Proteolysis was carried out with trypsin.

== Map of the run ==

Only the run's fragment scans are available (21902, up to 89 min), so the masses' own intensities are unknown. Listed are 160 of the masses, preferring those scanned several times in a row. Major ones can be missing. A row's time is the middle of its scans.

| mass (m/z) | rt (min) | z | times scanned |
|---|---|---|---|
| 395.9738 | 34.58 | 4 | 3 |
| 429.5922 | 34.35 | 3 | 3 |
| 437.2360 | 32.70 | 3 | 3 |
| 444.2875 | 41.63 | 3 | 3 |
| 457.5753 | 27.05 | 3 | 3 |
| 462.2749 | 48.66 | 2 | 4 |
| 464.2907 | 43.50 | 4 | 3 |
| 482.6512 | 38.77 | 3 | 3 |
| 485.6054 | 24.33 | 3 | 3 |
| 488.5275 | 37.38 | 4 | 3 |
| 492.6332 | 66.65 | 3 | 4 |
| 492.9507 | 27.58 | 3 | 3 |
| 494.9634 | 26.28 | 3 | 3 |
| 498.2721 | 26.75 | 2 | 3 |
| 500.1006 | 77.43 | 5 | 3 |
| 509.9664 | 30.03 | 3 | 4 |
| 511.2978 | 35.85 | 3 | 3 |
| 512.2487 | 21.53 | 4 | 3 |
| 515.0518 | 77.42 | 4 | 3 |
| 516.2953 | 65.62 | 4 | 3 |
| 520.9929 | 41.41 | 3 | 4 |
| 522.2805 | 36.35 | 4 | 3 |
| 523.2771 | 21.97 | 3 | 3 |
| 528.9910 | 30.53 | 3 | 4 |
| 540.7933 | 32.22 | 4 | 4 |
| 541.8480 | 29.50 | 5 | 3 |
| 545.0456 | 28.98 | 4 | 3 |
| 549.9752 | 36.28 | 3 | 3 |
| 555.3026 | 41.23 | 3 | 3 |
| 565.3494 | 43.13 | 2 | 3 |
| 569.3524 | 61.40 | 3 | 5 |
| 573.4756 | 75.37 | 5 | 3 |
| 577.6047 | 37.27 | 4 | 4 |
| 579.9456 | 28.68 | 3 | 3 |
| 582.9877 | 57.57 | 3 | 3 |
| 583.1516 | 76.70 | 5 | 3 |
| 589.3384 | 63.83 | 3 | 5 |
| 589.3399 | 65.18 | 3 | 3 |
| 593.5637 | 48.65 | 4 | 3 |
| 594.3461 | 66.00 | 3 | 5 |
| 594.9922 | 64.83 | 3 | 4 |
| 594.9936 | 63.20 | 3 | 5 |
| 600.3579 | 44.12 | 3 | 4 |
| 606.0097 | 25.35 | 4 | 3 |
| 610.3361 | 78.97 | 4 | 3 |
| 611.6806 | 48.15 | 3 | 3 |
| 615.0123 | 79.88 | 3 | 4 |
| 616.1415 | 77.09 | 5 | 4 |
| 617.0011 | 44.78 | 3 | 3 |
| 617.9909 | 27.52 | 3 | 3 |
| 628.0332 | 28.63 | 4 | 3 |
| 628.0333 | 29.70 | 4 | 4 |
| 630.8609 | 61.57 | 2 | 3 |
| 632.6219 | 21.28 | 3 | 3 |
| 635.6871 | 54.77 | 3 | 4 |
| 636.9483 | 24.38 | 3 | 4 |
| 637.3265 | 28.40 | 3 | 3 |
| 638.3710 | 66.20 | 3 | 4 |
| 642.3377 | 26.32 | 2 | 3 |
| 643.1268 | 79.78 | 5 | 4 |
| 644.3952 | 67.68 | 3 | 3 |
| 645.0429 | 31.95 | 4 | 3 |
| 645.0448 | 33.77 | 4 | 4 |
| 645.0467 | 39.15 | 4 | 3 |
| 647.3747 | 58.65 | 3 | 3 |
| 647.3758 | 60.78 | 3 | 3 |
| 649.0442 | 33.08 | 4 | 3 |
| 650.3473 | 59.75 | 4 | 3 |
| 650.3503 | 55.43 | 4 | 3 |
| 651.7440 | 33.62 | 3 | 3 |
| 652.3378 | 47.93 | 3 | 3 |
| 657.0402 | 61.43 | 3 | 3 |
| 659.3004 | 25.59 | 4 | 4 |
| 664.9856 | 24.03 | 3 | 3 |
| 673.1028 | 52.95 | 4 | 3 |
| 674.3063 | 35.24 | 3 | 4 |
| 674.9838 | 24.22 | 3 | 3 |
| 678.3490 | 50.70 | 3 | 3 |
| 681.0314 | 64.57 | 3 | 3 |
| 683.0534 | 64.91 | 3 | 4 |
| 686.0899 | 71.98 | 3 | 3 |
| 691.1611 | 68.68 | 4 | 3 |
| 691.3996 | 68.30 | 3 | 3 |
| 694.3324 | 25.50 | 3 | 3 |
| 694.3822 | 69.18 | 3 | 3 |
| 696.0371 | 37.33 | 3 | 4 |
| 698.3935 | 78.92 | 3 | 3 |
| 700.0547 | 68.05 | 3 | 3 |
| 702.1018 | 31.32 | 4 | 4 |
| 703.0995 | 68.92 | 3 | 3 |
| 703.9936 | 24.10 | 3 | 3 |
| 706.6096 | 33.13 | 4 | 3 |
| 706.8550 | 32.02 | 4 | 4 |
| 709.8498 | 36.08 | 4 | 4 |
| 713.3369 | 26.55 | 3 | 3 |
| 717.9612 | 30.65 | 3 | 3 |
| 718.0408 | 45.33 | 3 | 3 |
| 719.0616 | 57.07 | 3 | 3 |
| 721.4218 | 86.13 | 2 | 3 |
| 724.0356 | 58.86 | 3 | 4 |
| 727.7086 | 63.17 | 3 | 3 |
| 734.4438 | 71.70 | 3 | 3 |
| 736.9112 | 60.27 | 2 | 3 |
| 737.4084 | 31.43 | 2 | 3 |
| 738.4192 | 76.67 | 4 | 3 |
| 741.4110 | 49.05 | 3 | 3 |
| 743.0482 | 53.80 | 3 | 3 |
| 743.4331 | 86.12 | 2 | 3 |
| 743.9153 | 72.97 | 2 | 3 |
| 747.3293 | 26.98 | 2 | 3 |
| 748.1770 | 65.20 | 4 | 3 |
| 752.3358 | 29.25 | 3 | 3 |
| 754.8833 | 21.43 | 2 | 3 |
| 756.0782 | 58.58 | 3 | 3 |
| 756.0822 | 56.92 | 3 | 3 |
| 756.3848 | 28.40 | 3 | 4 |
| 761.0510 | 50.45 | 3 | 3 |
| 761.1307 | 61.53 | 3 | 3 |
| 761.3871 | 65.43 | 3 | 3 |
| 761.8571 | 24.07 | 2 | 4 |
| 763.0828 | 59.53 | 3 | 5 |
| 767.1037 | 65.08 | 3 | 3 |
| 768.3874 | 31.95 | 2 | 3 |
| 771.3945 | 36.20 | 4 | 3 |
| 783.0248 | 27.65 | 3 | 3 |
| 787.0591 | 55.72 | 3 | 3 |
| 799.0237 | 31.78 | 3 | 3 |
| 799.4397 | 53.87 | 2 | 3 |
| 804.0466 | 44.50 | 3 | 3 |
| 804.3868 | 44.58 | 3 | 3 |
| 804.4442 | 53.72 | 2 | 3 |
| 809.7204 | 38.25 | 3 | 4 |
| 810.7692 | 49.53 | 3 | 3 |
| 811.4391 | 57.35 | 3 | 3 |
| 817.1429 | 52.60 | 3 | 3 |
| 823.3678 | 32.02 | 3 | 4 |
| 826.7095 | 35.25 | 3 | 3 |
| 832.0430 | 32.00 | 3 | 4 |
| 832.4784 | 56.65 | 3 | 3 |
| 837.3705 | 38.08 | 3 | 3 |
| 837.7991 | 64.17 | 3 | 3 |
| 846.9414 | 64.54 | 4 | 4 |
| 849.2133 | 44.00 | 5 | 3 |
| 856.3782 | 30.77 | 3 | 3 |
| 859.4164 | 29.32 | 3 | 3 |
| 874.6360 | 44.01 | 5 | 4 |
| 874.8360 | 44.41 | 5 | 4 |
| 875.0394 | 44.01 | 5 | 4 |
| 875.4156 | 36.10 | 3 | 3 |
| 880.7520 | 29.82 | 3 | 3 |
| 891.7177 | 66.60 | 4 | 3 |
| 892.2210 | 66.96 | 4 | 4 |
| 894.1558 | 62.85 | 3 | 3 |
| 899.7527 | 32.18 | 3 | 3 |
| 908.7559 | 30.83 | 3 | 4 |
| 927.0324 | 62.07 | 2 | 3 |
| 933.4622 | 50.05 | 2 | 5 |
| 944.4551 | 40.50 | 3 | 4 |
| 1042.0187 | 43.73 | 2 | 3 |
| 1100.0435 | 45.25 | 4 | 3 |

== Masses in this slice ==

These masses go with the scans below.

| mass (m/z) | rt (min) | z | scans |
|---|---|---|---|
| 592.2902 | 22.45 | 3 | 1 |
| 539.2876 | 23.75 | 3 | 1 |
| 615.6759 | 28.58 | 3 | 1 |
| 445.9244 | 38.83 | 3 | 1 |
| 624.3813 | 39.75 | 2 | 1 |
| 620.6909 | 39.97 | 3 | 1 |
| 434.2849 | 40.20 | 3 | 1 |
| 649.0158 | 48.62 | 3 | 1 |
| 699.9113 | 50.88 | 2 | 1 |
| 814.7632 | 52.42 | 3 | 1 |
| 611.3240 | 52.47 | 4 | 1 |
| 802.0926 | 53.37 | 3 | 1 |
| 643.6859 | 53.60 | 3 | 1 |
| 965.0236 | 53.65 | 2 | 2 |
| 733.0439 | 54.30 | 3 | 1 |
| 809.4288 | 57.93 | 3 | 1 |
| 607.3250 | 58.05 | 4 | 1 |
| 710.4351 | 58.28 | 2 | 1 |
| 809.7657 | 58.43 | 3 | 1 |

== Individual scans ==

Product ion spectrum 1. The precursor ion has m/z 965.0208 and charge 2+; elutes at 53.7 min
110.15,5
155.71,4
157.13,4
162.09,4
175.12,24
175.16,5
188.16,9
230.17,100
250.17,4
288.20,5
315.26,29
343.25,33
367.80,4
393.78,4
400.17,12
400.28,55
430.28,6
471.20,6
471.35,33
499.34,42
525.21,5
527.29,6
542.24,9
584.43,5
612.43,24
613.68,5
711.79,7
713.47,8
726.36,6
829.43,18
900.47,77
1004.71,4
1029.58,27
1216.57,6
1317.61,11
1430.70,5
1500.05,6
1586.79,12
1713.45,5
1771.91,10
Marked peaks:
m/z 175.12: y1 +R
m/z 288.20: y2 +I
m/z 430.28: y4 +AA
m/z 829.43: y8
m/z 900.47: y9 +A
m/z 1216.57: y13
m/z 1317.61: y14 +T
m/z 1430.70: y15 +L
m/z 1586.79: y17 +GV
m/z 343.25: b1 +[+229.1629]-I
m/z 400.28: b2 +G
m/z 499.34: b3 +V
m/z 612.43: b4 +L
m/z 713.47: b5 +T
m/z 1029.58: b9
m/z 527.29: y5-NH3
m/z 315.26: a1
m/z 471.35: a3
m/z 584.43: a4
m/z 400.17: int(PGMN)
m/z 471.20: int(PGMNA)
m/z 542.24: int(PGMNAA)
m/z 230.17: intact tag
Possible identities:
  [+229.1629]-IGVLTSGGDAPGMNAAIR: secure, 99%

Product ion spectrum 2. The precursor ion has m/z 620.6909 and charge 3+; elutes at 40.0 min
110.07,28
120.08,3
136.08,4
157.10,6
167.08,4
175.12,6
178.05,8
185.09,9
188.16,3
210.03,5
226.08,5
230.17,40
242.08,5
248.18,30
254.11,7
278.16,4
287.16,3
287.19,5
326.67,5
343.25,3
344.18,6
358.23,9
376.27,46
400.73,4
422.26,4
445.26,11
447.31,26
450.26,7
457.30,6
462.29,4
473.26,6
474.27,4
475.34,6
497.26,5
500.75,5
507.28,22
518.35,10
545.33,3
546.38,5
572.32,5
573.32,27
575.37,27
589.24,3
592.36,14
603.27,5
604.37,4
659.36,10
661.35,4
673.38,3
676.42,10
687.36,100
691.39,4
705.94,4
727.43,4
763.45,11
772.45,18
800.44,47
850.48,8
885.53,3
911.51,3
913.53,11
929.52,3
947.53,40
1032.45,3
Marked peaks:
m/z 376.27: y1 +K[+229.1629]
m/z 447.31: y2 +A
m/z 518.35: y3 +A
m/z 575.37: y4 +G
m/z 676.42: y5 +T
m/z 763.45: y6 +S
m/z 850.48: y7 +S
m/z 947.53: y8 +P
m/z 474.27: y8^2+
m/z 287.19: b1 +[+229.1629]-G
m/z 358.23: b2 +A
m/z 445.26: b3 +S
m/z 573.32: b4 +Q
m/z 687.36: b5 +N
m/z 800.44: b6 +I
m/z 913.53: b7 +I
m/z 929.52: y8-H2O
m/z 545.33: a4
m/z 659.36: a5
m/z 772.45: a6
m/z 885.53: a7
m/z 157.10: int(PS-CO)
m/z 167.08: int(PS-H2O)
m/z 185.09: int(PS)
m/z 230.17: intact tag
Possible identities:
  [+229.1629]-GASQNIIPSSTGAAK[+229.1629]: secure, 99%

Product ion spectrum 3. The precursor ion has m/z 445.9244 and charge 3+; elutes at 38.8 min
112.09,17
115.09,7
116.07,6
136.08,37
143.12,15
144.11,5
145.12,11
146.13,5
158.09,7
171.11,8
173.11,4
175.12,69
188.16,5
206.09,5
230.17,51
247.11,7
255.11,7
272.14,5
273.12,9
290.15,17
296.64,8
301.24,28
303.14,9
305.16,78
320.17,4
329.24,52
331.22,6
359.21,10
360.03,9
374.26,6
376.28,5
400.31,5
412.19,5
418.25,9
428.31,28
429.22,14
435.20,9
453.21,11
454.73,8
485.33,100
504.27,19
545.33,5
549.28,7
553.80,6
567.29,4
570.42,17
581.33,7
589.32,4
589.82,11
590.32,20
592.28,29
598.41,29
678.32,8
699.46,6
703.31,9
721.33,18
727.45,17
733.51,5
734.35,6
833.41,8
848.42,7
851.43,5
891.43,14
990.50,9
Marked peaks:
m/z 175.12: y1 +R
m/z 290.15: y2 +D
m/z 305.16: y4^2+ +YR
m/z 851.43: y6 +LE
m/z 454.73: y7^2+ +G
m/z 504.27: y8^2+ +V
m/z 329.24: b1 +[+229.1629]-V
m/z 428.31: b2 +V
m/z 485.33: b3 +G
m/z 598.41: b4 +L
m/z 727.45: b5 +E
m/z 581.33: b8^2+ +YRD
m/z 158.09: y1-NH3
m/z 272.14: y2-H2O
m/z 273.12: y2-NH3
m/z 429.22: y3-NH3
m/z 592.28: y4-NH3
m/z 296.64: y4-NH3^2+
m/z 721.33: y5-NH3
m/z 891.43: y7-NH3
m/z 990.50: y8-NH3
m/z 301.24: a1
m/z 400.31: a2
m/z 570.42: a4
m/z 699.46: a5
m/z 143.12: int(GL-CO)
m/z 171.11: int(GL)
m/z 320.17: int(YR)
m/z 435.20: int(YRD)
m/z 112.09: imm(R-NH3)
m/z 136.08: imm(Y)
m/z 230.17: intact tag
Possible identities:
  [+229.1629]-VVGLEYRDR: secure, 99%

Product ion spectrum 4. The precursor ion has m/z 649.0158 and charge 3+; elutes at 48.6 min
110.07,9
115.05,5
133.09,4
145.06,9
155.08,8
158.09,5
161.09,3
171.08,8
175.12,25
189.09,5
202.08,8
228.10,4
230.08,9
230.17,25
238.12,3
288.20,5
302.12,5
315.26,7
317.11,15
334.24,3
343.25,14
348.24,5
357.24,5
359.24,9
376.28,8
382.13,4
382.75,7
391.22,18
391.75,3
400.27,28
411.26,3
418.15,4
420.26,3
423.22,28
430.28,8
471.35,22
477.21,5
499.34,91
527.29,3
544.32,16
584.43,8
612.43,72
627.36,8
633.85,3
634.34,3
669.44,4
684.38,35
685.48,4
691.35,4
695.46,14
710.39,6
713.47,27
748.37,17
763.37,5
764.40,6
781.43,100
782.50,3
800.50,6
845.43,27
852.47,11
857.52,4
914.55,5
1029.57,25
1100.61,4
Against scan 1, this peptide measures about 16.00 Da heavier. Recurring here: that scan's b2, b3, b4, b5, b9, y1, y2 and y4. Moved by the same mass: scan 1's y8 to 845.43.
Marked peaks:
m/z 175.12: y1 +R
m/z 288.20: y2 +I
m/z 359.24: y3 +A
m/z 430.28: y4 +A
m/z 544.32: y5 +N
m/z 691.35: y6 +M[+15.9949]
m/z 748.37: y7 +G
m/z 845.43: y8 +P
m/z 423.22: y8^2+
m/z 343.25: b1 +[+229.1629]-I
m/z 400.27: b2 +G
m/z 499.34: b3 +V
m/z 612.43: b4 +L
m/z 713.47: b5 +T
m/z 800.50: b6 +S
m/z 857.52: b7 +G
m/z 914.55: b8 +G
m/z 1029.57: b9 +D
m/z 1100.61: b10 +A
m/z 158.09: y1-NH3
m/z 527.29: y5-NH3
m/z 627.36: y6-CH4SO
m/z 684.38: y7-CH4SO
m/z 781.43: y8-CH4SO
m/z 391.22: y8-CH4SO^2+
m/z 852.47: y9-CH4SO
m/z 695.46: b5-H2O
m/z 782.50: b6-H2O
m/z 315.26: a1
m/z 471.35: a3
m/z 584.43: a4
m/z 685.48: a5
m/z 115.05: int(GG)
m/z 145.06: int(SG)
m/z 155.08: int(PG)
m/z 161.09: int(TS-CO)
m/z 171.08: int(TS-H2O)
m/z 189.09: int(TS)
m/z 202.08: int(SGG)
m/z 230.08: int(GGD)
m/z 302.12: int(PGM[+15.9949])
m/z 317.11: int(SGGD)
m/z 230.17: intact tag
Possible identities:
  [+229.1629]-IGVLTSGGDAPGM[+15.9949]NAAIR: secure, 99%

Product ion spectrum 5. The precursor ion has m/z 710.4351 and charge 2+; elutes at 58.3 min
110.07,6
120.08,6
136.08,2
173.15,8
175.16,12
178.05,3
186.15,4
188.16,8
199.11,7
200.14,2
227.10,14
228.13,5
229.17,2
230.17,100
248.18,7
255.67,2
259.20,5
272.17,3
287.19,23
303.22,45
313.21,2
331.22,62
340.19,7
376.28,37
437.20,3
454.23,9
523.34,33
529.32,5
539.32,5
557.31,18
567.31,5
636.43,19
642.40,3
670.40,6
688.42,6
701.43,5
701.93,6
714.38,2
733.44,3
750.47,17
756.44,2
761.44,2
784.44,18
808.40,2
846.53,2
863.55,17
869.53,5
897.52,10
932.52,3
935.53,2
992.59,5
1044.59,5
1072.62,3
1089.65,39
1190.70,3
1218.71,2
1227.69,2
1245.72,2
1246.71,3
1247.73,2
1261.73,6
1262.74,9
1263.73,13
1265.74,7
Marked peaks:
m/z 376.28: y1 +K[+229.1629]
m/z 523.34: y2 +F
m/z 636.43: y3 +L
m/z 750.47: y4 +N
m/z 863.55: y5 +L
m/z 992.59: y6 +E
m/z 1089.65: y7 +P
m/z 331.22: b1 +[+229.1629]-T
m/z 557.31: b3 +PE
m/z 670.40: b4 +L
m/z 784.44: b5 +N
m/z 897.52: b6 +L
m/z 1044.59: b7 +F
m/z 733.44: y4-NH3
m/z 846.53: y5-NH3
m/z 1072.62: y7-NH3
m/z 303.22: a1
m/z 529.32: a3
m/z 642.40: a4
m/z 756.44: a5
m/z 869.53: a6
m/z 701.43: parent-H2O^2+
m/z 199.11: int(PE-CO)
m/z 200.14: int(LN-CO)
m/z 227.10: int(PE)
m/z 228.13: int(LN)
m/z 340.19: int(PEL)
m/z 454.23: int(PELN)
m/z 567.31: int(PELNL)
m/z 714.38: int(PELNLF)
m/z 120.08: imm(F)
m/z 230.17: intact tag
m/z 701.93: parent-H2O^2+ M+1
Possible identities:
  [+229.1629]-TPELNLFK[+229.1629]: secure, 99%

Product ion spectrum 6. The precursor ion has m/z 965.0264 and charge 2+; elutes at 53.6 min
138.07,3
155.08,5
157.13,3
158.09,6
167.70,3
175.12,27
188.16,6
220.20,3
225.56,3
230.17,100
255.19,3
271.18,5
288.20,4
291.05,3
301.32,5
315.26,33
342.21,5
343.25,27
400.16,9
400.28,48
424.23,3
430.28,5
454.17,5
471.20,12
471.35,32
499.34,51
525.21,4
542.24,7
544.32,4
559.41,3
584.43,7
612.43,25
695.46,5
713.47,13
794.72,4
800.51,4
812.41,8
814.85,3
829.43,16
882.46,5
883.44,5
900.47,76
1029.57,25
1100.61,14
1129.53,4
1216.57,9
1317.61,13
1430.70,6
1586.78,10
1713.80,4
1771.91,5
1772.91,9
Same precursor as scan 1 and at about the same time. Shared peaks include scan 1's y2, y4, y8, y9, y13, y14, y15 and y17.
Marked peaks:
m/z 175.12: y1 +R
m/z 288.20: y2 +I
m/z 430.28: y4 +AA
m/z 544.32: y5 +N
m/z 829.43: y8 +PGM
m/z 900.47: y9 +A
m/z 1129.53: y12 +GGD
m/z 1216.57: y13 +S
m/z 1317.61: y14 +T
m/z 1430.70: y15 +L
m/z 1586.78: y17 +GV
m/z 343.25: b1 +[+229.1629]-I
m/z 400.28: b2 +G
m/z 499.34: b3 +V
m/z 612.43: b4 +L
m/z 713.47: b5 +T
m/z 800.51: b6 +S
m/z 1029.57: b9 +GGD
m/z 1100.61: b10 +A
m/z 158.09: y1-NH3
m/z 271.18: y2-NH3
m/z 342.21: y3-NH3
m/z 812.41: y8-NH3
m/z 883.44: y9-NH3
m/z 695.46: b5-H2O
m/z 315.26: a1
m/z 471.35: a3
m/z 584.43: a4
m/z 155.08: int(PG)
m/z 400.16: int(PGMN)
m/z 471.20: int(PGMNA)
m/z 542.24: int(PGMNAA)
m/z 230.17: intact tag
Possible identities:
  [+229.1629]-IGVLTSGGDAPGMNAAIR: secure, 99%

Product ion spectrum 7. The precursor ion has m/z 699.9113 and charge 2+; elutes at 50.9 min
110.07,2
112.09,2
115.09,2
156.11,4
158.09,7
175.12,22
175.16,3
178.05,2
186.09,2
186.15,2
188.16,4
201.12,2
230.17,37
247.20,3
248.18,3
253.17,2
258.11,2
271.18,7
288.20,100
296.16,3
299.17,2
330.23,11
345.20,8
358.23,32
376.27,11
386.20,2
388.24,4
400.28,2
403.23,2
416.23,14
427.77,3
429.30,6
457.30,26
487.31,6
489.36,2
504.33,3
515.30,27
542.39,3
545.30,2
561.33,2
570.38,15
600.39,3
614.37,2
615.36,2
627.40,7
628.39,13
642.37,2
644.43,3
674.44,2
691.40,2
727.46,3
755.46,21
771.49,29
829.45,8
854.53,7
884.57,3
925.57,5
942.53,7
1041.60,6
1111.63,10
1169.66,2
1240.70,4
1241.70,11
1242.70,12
Marked peaks:
m/z 175.12: y1 +R
m/z 288.20: y2 +L
m/z 403.23: y3 +D
m/z 545.30: y5 +AA
m/z 829.45: y8 +GQV
m/z 942.53: y9 +I
m/z 1041.60: y10 +V
m/z 358.23: b1 +[+229.1629]-Q
m/z 457.30: b2 +V
m/z 570.38: b3 +I
m/z 627.40: b4 +G
m/z 755.46: b5 +Q
m/z 854.53: b6 +V
m/z 925.57: b7 +A
m/z 1111.63: b9 +AD
m/z 158.09: y1-NH3
m/z 271.18: y2-NH3
m/z 386.20: y3-NH3
m/z 330.23: a1
m/z 429.30: a2
m/z 542.39: a3
m/z 727.46: a5
m/z 691.40: parent-NH3^2+
m/z 186.09: int(GQ)
m/z 258.11: int(AAD)
m/z 299.17: int(IGQ)
m/z 112.09: imm(R-NH3)
m/z 230.17: intact tag
Possible identities:
  [+229.1629]-QVIGQVAADLR: probable, 90%
Looks chimeric with: [+229.1629]-DAVIPGLQK[+229.1629] [z=2] - y1 376.27, b2 416.23, y2 504.33, b3 515.30, b4 628.39, y4 674.44, y5 771.49, y6 884.57

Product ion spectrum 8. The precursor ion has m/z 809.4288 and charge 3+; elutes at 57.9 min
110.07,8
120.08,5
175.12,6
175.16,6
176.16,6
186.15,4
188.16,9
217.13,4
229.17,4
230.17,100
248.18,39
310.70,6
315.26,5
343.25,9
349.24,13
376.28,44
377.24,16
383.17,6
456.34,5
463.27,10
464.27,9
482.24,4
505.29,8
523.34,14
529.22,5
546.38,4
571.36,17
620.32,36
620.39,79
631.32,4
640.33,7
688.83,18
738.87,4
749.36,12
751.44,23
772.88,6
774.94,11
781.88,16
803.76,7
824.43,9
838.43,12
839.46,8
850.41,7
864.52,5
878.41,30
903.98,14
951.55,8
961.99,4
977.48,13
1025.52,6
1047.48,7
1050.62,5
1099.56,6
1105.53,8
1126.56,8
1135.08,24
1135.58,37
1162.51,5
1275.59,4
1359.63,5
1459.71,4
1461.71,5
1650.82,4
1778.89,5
Marked peaks:
m/z 376.28: y1 +K[+229.1629]
m/z 523.34: y2 +F
m/z 620.39: y3 +P
m/z 310.70: y3^2+
m/z 751.44: y4 +M
m/z 864.52: y5 +I
m/z 951.55: y6 +S
m/z 1050.62: y7 +V
m/z 774.94: y11^2+
m/z 839.46: y12^2+ +E
m/z 903.98: y13^2+ +E
m/z 1025.52: y15^2+ +QD
m/z 377.24: b1 +[+229.1629]-F
m/z 505.29: b2 +Q
m/z 620.32: b3 +D
m/z 749.36: b4 +E
m/z 878.41: b5 +E
m/z 977.48: b6 +V
m/z 1105.53: b7 +Q
m/z 631.32: b8^2+ +R
m/z 688.83: b9^2+ +D
m/z 781.88: b11^2+ +VS
m/z 838.43: b12^2+ +I
m/z 1359.63: b9-NH3
m/z 772.88: b11-H2O^2+
m/z 349.24: a1
m/z 850.41: a5
m/z 803.76: parent-NH3^3+
m/z 120.08: imm(F)
m/z 230.17: intact tag
Possible identities:
  [+229.1629]-FQDEEVQRDVSIMPFK[+229.1629]: secure, 99%

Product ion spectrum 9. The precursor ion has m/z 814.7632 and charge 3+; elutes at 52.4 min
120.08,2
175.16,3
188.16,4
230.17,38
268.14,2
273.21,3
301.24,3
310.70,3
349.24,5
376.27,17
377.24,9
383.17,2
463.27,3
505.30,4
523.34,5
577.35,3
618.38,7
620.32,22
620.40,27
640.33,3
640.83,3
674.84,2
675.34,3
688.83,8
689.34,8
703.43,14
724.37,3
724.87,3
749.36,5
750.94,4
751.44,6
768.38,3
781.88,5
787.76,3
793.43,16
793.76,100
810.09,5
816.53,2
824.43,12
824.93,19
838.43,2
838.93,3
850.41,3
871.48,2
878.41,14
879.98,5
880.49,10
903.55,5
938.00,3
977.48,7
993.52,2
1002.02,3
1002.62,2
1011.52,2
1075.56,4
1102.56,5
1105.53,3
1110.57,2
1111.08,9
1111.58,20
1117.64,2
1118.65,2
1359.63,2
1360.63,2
Against scan 8, the neutral mass is about 16.00 Da heavier. Shared peaks include that scan's b7, b9^2+, b11^2+, b12^2+, y1, y2, y3 and y3^2+.
Marked peaks:
m/z 376.27: y1 +K[+229.1629]
m/z 523.34: y2 +F
m/z 620.40: y3 +P
m/z 310.70: y3^2+
m/z 377.24: b1 +[+229.1629]-F
m/z 505.30: b2 +Q
m/z 620.32: b3 +D
m/z 749.36: b4 +E
m/z 878.41: b5 +E
m/z 977.48: b6 +V
m/z 1105.53: b7 +Q
m/z 688.83: b9^2+ +RD
m/z 781.88: b11^2+ +VS
m/z 838.43: b12^2+ +I
m/z 703.43: y4-CH4SO
m/z 903.55: y6-CH4SO
m/z 1002.62: y7-CH4SO
m/z 1117.64: y8-CH4SO
m/z 1359.63: b9-NH3
m/z 349.24: a1
m/z 850.41: a5
m/z 793.43: parent-CH4SO^3+
m/z 120.08: imm(F)
m/z 230.17: intact tag
m/z 689.34: b9^2+ M+1
m/z 838.93: b12^2+ M+1
m/z 1118.65: y8-CH4SO M+1
m/z 1360.63: b9-NH3 M+1
Possible identities:
  [+229.1629]-FQDEEVQRDVSIM[+15.9949]PFK[+229.1629]: secure, 99%

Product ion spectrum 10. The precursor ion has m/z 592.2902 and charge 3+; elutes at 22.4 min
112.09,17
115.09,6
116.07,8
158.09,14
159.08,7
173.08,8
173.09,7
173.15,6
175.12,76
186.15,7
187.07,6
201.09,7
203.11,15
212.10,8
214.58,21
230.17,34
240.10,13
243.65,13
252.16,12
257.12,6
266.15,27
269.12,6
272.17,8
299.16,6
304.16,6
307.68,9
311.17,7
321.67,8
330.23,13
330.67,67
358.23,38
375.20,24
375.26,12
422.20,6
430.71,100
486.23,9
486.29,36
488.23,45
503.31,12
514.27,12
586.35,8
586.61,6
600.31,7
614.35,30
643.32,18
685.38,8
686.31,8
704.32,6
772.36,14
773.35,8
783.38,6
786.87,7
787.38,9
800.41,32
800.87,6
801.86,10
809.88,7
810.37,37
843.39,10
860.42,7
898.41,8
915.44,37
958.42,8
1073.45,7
Marked peaks:
m/z 175.12: y1 +R
m/z 304.16: y2 +E
m/z 375.20: y3 +A
m/z 266.15: y4^2+ +R
m/z 330.67: y5^2+ +E
m/z 860.42: y7 +AE
m/z 430.71: y7^2+
m/z 488.23: y8^2+ +D
m/z 358.23: b1 +[+229.1629]-Q
m/z 486.29: b2 +Q
m/z 614.35: b3 +Q
m/z 685.38: b4 +A
m/z 800.41: b5 +D
m/z 915.44: b6 +D
m/z 800.87: b12^2+
m/z 158.09: y1-NH3
m/z 514.27: y4-NH3
m/z 643.32: y5-NH3
m/z 321.67: y5-H2O^2+
m/z 772.36: y6-NH3
m/z 843.39: y7-NH3
m/z 422.20: y7-NH3^2+
m/z 958.42: y8-NH3
m/z 1073.45: y9-NH3
m/z 783.38: b5-NH3
m/z 898.41: b6-NH3
m/z 330.23: a1
m/z 586.35: a3
m/z 586.61: parent-NH3^3+
m/z 159.08: int(AD-CO)
m/z 173.09: int(AE-CO)
m/z 187.07: int(AD)
m/z 201.09: int(AE)
m/z 257.12: int(QQ)
m/z 486.23: int(AEER)
m/z 112.09: imm(R-NH3)
m/z 230.17: intact tag
Possible identities:
  [+229.1629]-QQQADDAEERAER: secure, 99%

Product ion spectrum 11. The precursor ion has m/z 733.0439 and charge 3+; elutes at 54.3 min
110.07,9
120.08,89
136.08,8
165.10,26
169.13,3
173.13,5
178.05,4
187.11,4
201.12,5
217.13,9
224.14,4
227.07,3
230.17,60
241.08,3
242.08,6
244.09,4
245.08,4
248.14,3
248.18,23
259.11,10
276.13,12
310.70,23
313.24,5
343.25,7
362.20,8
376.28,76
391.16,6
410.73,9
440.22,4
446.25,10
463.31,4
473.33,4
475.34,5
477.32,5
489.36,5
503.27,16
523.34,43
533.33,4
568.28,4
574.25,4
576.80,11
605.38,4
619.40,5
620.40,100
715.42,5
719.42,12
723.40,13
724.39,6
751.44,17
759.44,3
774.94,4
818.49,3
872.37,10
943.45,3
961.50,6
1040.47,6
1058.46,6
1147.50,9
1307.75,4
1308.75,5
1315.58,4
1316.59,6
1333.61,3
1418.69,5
Relative to scan 8, this peptide measures about 229.15 Da lighter. Recurring here: scan 8's y1, y2, y3, y3^2+, y4 and y11^2+. Moved by the same mass, divided by the ion's charge: that scan's b2 to 276.13, b3 to 391.16, b9^2+ to 574.25.
Marked peaks:
m/z 376.28: y1 +K[+229.1629]
m/z 523.34: y2 +F
m/z 620.40: y3 +P
m/z 310.70: y3^2+
m/z 751.44: y4 +M
m/z 774.94: y11^2+
m/z 961.50: y14^2+ +DEE
m/z 276.13: b2 +FQ
m/z 391.16: b3 +D
m/z 1147.50: b9
m/z 574.25: b9^2+
m/z 259.11: b2-NH3
m/z 1315.58: b11-H2O
m/z 248.14: a2
m/z 173.13: int(SI-CO)
m/z 187.11: int(VS)
m/z 201.12: int(SI)
m/z 227.07: int(DE-H2O)
m/z 244.09: int(QD)
m/z 245.08: int(DE)
m/z 120.08: imm(F)
m/z 230.17: intact tag
m/z 1316.59: b11-H2O M+1
Possible identities:
  FQDEEVQRDVSIMPFK[+229.1629]: secure, 99%

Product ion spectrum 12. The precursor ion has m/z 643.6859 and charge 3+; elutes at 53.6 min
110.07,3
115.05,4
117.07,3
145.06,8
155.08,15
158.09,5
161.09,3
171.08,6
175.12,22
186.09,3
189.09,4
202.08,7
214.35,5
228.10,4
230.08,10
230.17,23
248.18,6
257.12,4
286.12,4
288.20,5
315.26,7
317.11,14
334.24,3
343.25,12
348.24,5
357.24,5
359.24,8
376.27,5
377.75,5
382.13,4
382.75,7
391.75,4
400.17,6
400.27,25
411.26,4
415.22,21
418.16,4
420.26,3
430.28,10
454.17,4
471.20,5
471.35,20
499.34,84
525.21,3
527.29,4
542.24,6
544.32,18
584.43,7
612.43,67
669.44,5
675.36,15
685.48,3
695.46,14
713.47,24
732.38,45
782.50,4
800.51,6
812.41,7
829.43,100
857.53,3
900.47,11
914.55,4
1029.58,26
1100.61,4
The same neutral mass as scan 6, in a different charge state and at about the same time. Recurring here: that scan's b9, b10, y1, y2, y4, y5, y8 and y9.
Marked peaks:
m/z 175.12: y1 +R
m/z 288.20: y2 +I
m/z 359.24: y3 +A
m/z 430.28: y4 +A
m/z 544.32: y5 +N
m/z 675.36: y6 +M
m/z 732.38: y7 +G
m/z 829.43: y8 +P
m/z 415.22: y8^2+
m/z 900.47: y9 +A
m/z 343.25: b1 +[+229.1629]-I
m/z 400.27: b2 +G
m/z 499.34: b3 +V
m/z 612.43: b4 +L
m/z 713.47: b5 +T
m/z 800.51: b6 +S
m/z 857.53: b7 +G
m/z 914.55: b8 +G
m/z 1029.58: b9 +D
m/z 1100.61: b10 +A
m/z 158.09: y1-NH3
m/z 527.29: y5-NH3
m/z 812.41: y8-NH3
m/z 695.46: b5-H2O
m/z 782.50: b6-H2O
m/z 315.26: a1
m/z 471.35: a3
m/z 584.43: a4
m/z 685.48: a5
m/z 115.05: int(GG)
m/z 117.07: int(SG-CO)
m/z 145.06: int(SG)
m/z 155.08: int(PG)
m/z 161.09: int(TS-CO)
m/z 171.08: int(TS-H2O)
m/z 186.09: int(NA)
m/z 189.09: int(TS)
m/z 202.08: int(SGG)
m/z 230.08: int(GGD)
m/z 257.12: int(NAA)
m/z 286.12: int(PGM)
m/z 317.11: int(SGGD)
m/z 400.17: int(PGMN)
m/z 471.20: int(PGMNA)
m/z 542.24: int(PGMNAA)
m/z 230.17: intact tag
Possible identities:
  [+229.1629]-IGVLTSGGDAPGMNAAIR: secure, 99%

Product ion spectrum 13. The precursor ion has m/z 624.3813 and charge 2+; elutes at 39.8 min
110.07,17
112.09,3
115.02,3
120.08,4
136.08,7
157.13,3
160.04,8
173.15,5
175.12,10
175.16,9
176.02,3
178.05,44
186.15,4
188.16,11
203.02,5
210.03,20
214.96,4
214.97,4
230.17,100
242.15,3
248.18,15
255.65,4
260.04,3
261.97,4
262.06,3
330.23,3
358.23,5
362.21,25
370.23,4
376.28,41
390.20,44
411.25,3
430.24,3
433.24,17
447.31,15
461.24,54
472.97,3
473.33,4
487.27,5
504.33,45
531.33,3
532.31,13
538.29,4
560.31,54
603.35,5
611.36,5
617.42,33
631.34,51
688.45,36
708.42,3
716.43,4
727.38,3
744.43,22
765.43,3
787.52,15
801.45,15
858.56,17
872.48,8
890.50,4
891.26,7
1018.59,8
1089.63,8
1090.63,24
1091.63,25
Marked peaks:
m/z 376.28: y1 +K[+229.1629]
m/z 447.31: y2 +A
m/z 504.33: y3 +G
m/z 617.42: y4 +L
m/z 688.45: y5 +A
m/z 787.52: y6 +V
m/z 858.56: y7 +A
m/z 390.20: b1 +[+229.1629]-C[+57.0215]
m/z 461.24: b2 +A
m/z 560.31: b3 +V
m/z 631.34: b4 +A
m/z 744.43: b5 +L
m/z 801.45: b6 +G
m/z 872.48: b7 +A
m/z 362.21: a1
m/z 433.24: a2
m/z 532.31: a3
m/z 603.35: a4
m/z 716.43: a5
m/z 242.15: int(AVA)
m/z 230.17: intact tag
Possible identities:
  [+229.1629]-C[+57.0215]AVALGAK[+229.1629]: secure, 99%

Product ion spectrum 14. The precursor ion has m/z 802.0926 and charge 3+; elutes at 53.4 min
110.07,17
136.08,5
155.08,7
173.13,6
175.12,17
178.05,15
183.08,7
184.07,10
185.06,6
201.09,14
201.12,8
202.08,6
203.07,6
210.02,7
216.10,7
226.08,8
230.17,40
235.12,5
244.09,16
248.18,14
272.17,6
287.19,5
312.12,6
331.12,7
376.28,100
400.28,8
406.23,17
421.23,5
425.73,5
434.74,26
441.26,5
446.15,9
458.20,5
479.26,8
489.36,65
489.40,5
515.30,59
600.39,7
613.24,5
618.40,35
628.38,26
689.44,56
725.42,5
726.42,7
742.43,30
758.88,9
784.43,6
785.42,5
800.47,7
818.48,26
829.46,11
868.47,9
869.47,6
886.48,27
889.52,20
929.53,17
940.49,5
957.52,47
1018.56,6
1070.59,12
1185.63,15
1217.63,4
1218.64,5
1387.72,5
Marked peaks:
m/z 376.28: y1 +K[+229.1629]
m/z 489.36: y2 +I
m/z 618.40: y3 +E
m/z 689.44: y4 +A
m/z 818.48: y5 +E
m/z 889.52: y6 +A
m/z 1018.56: y7 +E
m/z 287.19: b1 +[+229.1629]-G
m/z 400.28: b2 +L
m/z 515.30: b3 +D
m/z 628.38: b4 +I
m/z 742.43: b5 +N
m/z 829.46: b6 +S
m/z 886.48: b7 +G
m/z 957.52: b8 +A
m/z 1070.59: b9 +L
m/z 1185.63: b10 +D
m/z 600.39: y3-H2O
m/z 800.47: y5-H2O
m/z 868.47: b7-H2O
m/z 869.47: b7-NH3
m/z 940.49: b8-NH3
m/z 929.53: a8
m/z 183.08: int(EA-H2O)
m/z 184.07: int(NS-H2O)
m/z 185.06: int(DS-H2O)
m/z 201.09: int(EA)
m/z 202.08: int(NS)
m/z 203.07: int(DS)
m/z 216.10: int(SGA)
m/z 226.08: int(NE-H2O)
m/z 244.09: int(NE)
m/z 331.12: int(SNE)
m/z 446.15: int(DSNE)
m/z 230.17: intact tag
Possible identities:
  [+229.1629]-GLDINSGALDSNEAEAEIK[+229.1629]: secure, 99%

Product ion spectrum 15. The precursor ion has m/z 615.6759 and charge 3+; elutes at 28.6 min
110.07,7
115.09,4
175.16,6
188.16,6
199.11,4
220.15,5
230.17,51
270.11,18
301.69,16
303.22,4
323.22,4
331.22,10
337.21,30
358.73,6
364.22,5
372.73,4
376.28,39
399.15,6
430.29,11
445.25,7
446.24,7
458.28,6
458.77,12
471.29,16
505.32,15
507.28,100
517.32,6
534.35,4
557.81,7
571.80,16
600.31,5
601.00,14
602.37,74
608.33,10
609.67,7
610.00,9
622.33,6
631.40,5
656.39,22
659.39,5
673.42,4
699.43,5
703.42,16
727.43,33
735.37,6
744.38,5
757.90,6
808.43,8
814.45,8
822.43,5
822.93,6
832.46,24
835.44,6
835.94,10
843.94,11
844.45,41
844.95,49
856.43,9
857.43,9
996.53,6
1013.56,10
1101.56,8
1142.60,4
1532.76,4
Marked peaks:
m/z 376.28: y1 +K[+229.1629]
m/z 505.32: y2 +E
m/z 602.37: y3 +P
m/z 301.69: y3^2+
m/z 703.42: y4 +T
m/z 832.46: y5 +E
m/z 1101.56: y8 +PGD
m/z 757.90: y12^2+
m/z 331.22: b1 +[+229.1629]-T
m/z 430.29: b2 +V
m/z 517.32: b3 +S
m/z 673.42: b4 +R
m/z 337.21: b4^2+
m/z 372.73: b5^2+ +A
m/z 1013.56: b8 +PGD
m/z 507.28: b8^2+
m/z 1142.60: b9 +E
m/z 571.80: b9^2+
m/z 622.33: b10^2+ +T
m/z 735.37: b12^2+ +PE
m/z 814.45: y5-H2O
m/z 656.39: b4-NH3
m/z 727.43: b5-NH3
m/z 364.22: b5-NH3^2+
m/z 996.53: b8-NH3
m/z 303.22: a1
m/z 609.67: parent-H2O^3+
m/z 610.00: parent-NH3^3+
m/z 199.11: int(TP)
m/z 270.11: int(PGD)
m/z 399.15: int(PGDE)
m/z 230.17: intact tag
Possible identities:
  [+229.1629]-TVSRAPGDETPEK[+229.1629]: secure, 99%

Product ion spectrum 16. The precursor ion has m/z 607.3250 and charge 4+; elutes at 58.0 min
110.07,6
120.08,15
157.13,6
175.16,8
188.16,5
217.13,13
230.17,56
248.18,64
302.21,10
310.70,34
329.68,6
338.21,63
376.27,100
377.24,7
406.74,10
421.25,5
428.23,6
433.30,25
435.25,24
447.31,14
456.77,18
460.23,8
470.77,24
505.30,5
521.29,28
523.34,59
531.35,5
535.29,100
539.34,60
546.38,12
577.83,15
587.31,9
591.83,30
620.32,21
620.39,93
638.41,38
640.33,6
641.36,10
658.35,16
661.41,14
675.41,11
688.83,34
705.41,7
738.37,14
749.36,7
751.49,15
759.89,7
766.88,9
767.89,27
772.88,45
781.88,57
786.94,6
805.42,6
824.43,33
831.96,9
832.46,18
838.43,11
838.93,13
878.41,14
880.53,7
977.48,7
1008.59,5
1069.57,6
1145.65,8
The same neutral mass as scan 8, in a different charge state and at about the same time. Shared peaks include scan 8's b6, b9^2+, b11^2+, b12^2+, y1, y2, y3 and y3^2+.
Marked peaks:
m/z 376.27: y1 +K[+229.1629]
m/z 523.34: y2 +F
m/z 620.39: y3 +P
m/z 310.70: y3^2+
m/z 377.24: b1 +[+229.1629]-F
m/z 505.30: b2 +Q
m/z 620.32: b3 +D
m/z 749.36: b4 +E
m/z 878.41: b5 +E
m/z 977.48: b6 +V
m/z 688.83: b9^2+ +QRD
m/z 738.37: b10^2+ +V
m/z 781.88: b11^2+ +S
m/z 838.43: b12^2+ +I
m/z 772.88: b11-H2O^2+
m/z 120.08: imm(F)
m/z 230.17: intact tag
m/z 838.93: b12^2+ M+1
Possible identities:
  [+229.1629]-FQDEEVQRDVSIMPFK[+229.1629]: secure, 99%
Looks chimeric with: [+229.1629]-HGYAFNELDLGK[+229.1629] [z=3] - y2 433.30, y3 546.38, b3 587.31, b4 658.35, y4 661.41, b5 805.42

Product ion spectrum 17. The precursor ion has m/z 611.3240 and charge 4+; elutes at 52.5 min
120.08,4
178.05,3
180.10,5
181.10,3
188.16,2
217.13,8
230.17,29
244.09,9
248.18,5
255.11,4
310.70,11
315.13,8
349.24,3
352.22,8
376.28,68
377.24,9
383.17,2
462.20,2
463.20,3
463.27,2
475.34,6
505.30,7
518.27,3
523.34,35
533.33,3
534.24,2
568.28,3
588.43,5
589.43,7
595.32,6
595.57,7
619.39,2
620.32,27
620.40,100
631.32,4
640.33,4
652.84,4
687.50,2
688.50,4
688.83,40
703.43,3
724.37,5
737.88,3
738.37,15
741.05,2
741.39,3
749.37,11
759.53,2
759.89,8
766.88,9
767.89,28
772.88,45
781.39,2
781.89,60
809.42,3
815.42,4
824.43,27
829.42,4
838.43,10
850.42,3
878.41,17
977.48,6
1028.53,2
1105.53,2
The same neutral mass as scan 9, in a different charge state and at about the same time. Shared peaks include scan 9's b7, b9^2+, b11^2+, b12^2+, y1, y2, y3 and y3^2+.
Marked peaks:
m/z 376.28: y1 +K[+229.1629]
m/z 523.34: y2 +F
m/z 620.40: y3 +P
m/z 310.70: y3^2+
m/z 377.24: b1 +[+229.1629]-F
m/z 505.30: b2 +Q
m/z 620.32: b3 +D
m/z 749.37: b4 +E
m/z 878.41: b5 +E
m/z 977.48: b6 +V
m/z 1105.53: b7 +Q
m/z 631.32: b8^2+ +R
m/z 688.83: b9^2+ +D
m/z 738.37: b10^2+ +V
m/z 781.89: b11^2+ +S
m/z 838.43: b12^2+ +I
m/z 703.43: y4-CH4SO
m/z 772.88: b11-H2O^2+
m/z 829.42: b12-H2O^2+
m/z 349.24: a1
m/z 850.42: a5
m/z 595.32: parent-CH4SO^4+
m/z 244.09: int(QD)
m/z 120.08: imm(F)
m/z 230.17: intact tag
m/z 595.57: parent-CH4SO^4+ M+1
Possible identities:
  [+229.1629]-FQDEEVQRDVSIM[+15.9949]PFK[+229.1629]: secure, 99%

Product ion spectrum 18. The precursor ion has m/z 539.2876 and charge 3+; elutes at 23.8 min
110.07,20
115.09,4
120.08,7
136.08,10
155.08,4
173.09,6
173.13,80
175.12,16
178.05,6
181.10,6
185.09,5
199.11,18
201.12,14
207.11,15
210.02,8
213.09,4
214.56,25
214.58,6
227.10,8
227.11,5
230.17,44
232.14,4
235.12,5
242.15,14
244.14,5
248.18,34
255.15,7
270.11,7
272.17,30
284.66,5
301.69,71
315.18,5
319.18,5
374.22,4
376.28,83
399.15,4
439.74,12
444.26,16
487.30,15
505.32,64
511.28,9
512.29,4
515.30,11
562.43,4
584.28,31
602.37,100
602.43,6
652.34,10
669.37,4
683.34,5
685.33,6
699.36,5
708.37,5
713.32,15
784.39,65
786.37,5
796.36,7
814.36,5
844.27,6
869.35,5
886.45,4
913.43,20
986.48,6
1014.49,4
Against scan 15, this peptide measures about 229.16 Da lighter. Recurring here: that scan's y1, y2, y3 and y3^2+. Moved by the same mass: scan 15's b2 to 201.12, b4 to 444.26, b8 to 784.39, b9 to 913.43.
Marked peaks:
m/z 376.28: y1 +K[+229.1629]
m/z 505.32: y2 +E
m/z 602.37: y3 +P
m/z 301.69: y3^2+
m/z 708.37: y11^2+
m/z 201.12: b2 +TV
m/z 444.26: b4 +SR
m/z 515.30: b5 +A
m/z 669.37: b7 +PG
m/z 784.39: b8 +D
m/z 913.43: b9 +E
m/z 1014.49: b10 +T
m/z 487.30: y2-H2O
m/z 699.36: y11-H2O^2+
m/z 652.34: b7-NH3
m/z 173.13: a2
m/z 155.08: int(PG)
m/z 181.10: int(TP-H2O)
m/z 199.11: int(TP)
m/z 227.10: int(PE)
m/z 244.14: int(SR)
m/z 270.11: int(PGD)
m/z 315.18: int(SRA)
m/z 399.15: int(PGDE)
m/z 230.17: intact tag
Possible identities:
  TVSRAPGDETPEK[+229.1629]: secure, 99%

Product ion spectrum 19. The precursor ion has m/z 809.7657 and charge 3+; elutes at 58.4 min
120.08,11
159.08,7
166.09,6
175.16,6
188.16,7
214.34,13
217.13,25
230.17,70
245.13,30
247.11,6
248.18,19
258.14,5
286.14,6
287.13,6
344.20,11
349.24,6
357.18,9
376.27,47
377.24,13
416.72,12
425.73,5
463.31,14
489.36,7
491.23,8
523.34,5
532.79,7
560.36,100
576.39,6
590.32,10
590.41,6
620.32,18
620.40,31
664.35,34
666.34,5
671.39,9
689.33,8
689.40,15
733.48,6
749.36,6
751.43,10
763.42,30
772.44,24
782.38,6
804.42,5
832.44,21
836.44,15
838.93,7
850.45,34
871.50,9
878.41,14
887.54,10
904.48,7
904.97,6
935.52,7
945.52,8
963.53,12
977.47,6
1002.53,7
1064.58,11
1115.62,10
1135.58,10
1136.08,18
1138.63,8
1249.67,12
Marked peaks:
m/z 376.27: y1 +K[+229.1629]
m/z 523.34: y2 +F
m/z 620.40: y3 +P
m/z 751.43: y4 +M
m/z 377.24: b1 +[+229.1629]-F
m/z 620.32: b3 +QD
m/z 749.36: b4 +E
m/z 878.41: b5 +E
m/z 977.47: b6 +V
m/z 349.24: a1
m/z 120.08: imm(F)
m/z 230.17: intact tag
Possible identities:
  [+229.1629]-FQDEEVQRDVSIMPFK[+229.1629] selected as M+1: probable, 90%
  [+229.1629]-FQDEEVQ[+0.9840]RDVSIMPFK[+229.1629]: outside chance, 5%
Deamidation and a 13C precursor both add about 1 Da.

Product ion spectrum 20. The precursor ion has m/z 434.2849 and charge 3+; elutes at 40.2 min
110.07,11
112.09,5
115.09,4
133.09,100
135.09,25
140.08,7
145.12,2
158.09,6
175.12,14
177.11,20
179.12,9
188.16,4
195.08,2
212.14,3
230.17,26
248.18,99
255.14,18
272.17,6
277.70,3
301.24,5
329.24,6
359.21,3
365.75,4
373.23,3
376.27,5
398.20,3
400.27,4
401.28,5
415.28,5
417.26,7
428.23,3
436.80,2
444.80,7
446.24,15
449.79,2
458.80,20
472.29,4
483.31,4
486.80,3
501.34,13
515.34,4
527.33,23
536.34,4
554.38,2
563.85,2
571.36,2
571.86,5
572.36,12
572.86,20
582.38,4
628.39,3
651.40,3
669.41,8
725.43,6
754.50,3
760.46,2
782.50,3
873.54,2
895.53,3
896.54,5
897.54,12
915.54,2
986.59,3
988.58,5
Marked peaks:
m/z 175.12: y1 +R
m/z 272.17: y2 +P
m/z 472.29: y4 +SI
m/z 359.21: b1 +[+229.1629]-E
m/z 415.28: b3^2+ +LK[+229.1629]
m/z 458.80: b4^2+ +S
m/z 515.34: b5^2+ +I
m/z 158.09: y1-NH3
m/z 255.14: y2-NH3
m/z 449.79: b4-H2O^2+
m/z 112.09: imm(R-NH3)
m/z 230.17: intact tag
Possible identities:
  [+229.1629]-ELK[+229.1629]SIPR: uncertain, 45%
  [+229.1629]-EIK[+229.1629]SLPR: uncertain, 45%
I/L variants: identical fragment masses.

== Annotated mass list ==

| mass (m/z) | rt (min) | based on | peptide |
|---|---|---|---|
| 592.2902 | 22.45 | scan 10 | [+229.1629]-QQQADDAEERAER |
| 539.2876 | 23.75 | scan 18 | TVSRAPGDETPEK[+229.1629] |
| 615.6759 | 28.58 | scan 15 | [+229.1629]-TVSRAPGDETPEK[+229.1629] |
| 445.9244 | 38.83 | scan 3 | [+229.1629]-VVGLEYRDR |
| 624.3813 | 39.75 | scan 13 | [+229.1629]-C[+57.0215]AVALGAK[+229.1629] |
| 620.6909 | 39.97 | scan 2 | [+229.1629]-GASQNIIPSSTGAAK[+229.1629] |
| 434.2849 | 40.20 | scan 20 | [+229.1629]-ELK[+229.1629]SIPR (I or L uncertain) |
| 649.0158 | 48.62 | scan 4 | [+229.1629]-IGVLTSGGDAPGM[+15.9949]NAAIR |
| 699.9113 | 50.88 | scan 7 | [+229.1629]-QVIGQVAADLR |
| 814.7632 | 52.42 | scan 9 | [+229.1629]-FQDEEVQRDVSIM[+15.9949]PFK[+229.1629] |
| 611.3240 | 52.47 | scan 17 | [+229.1629]-FQDEEVQRDVSIM[+15.9949]PFK[+229.1629] |
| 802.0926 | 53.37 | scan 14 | [+229.1629]-GLDINSGALDSNEAEAEIK[+229.1629] |
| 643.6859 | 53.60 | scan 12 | [+229.1629]-IGVLTSGGDAPGMNAAIR |
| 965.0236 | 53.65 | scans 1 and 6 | [+229.1629]-IGVLTSGGDAPGMNAAIR |
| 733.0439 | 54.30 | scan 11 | FQDEEVQRDVSIMPFK[+229.1629] |
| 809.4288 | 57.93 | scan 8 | [+229.1629]-FQDEEVQRDVSIMPFK[+229.1629] |
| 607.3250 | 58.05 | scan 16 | [+229.1629]-FQDEEVQRDVSIMPFK[+229.1629] |
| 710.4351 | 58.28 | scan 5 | [+229.1629]-TPELNLFK[+229.1629] |
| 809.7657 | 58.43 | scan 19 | [+229.1629]-FQDEEVQRDVSIMPFK[+229.1629] selected as M+1 |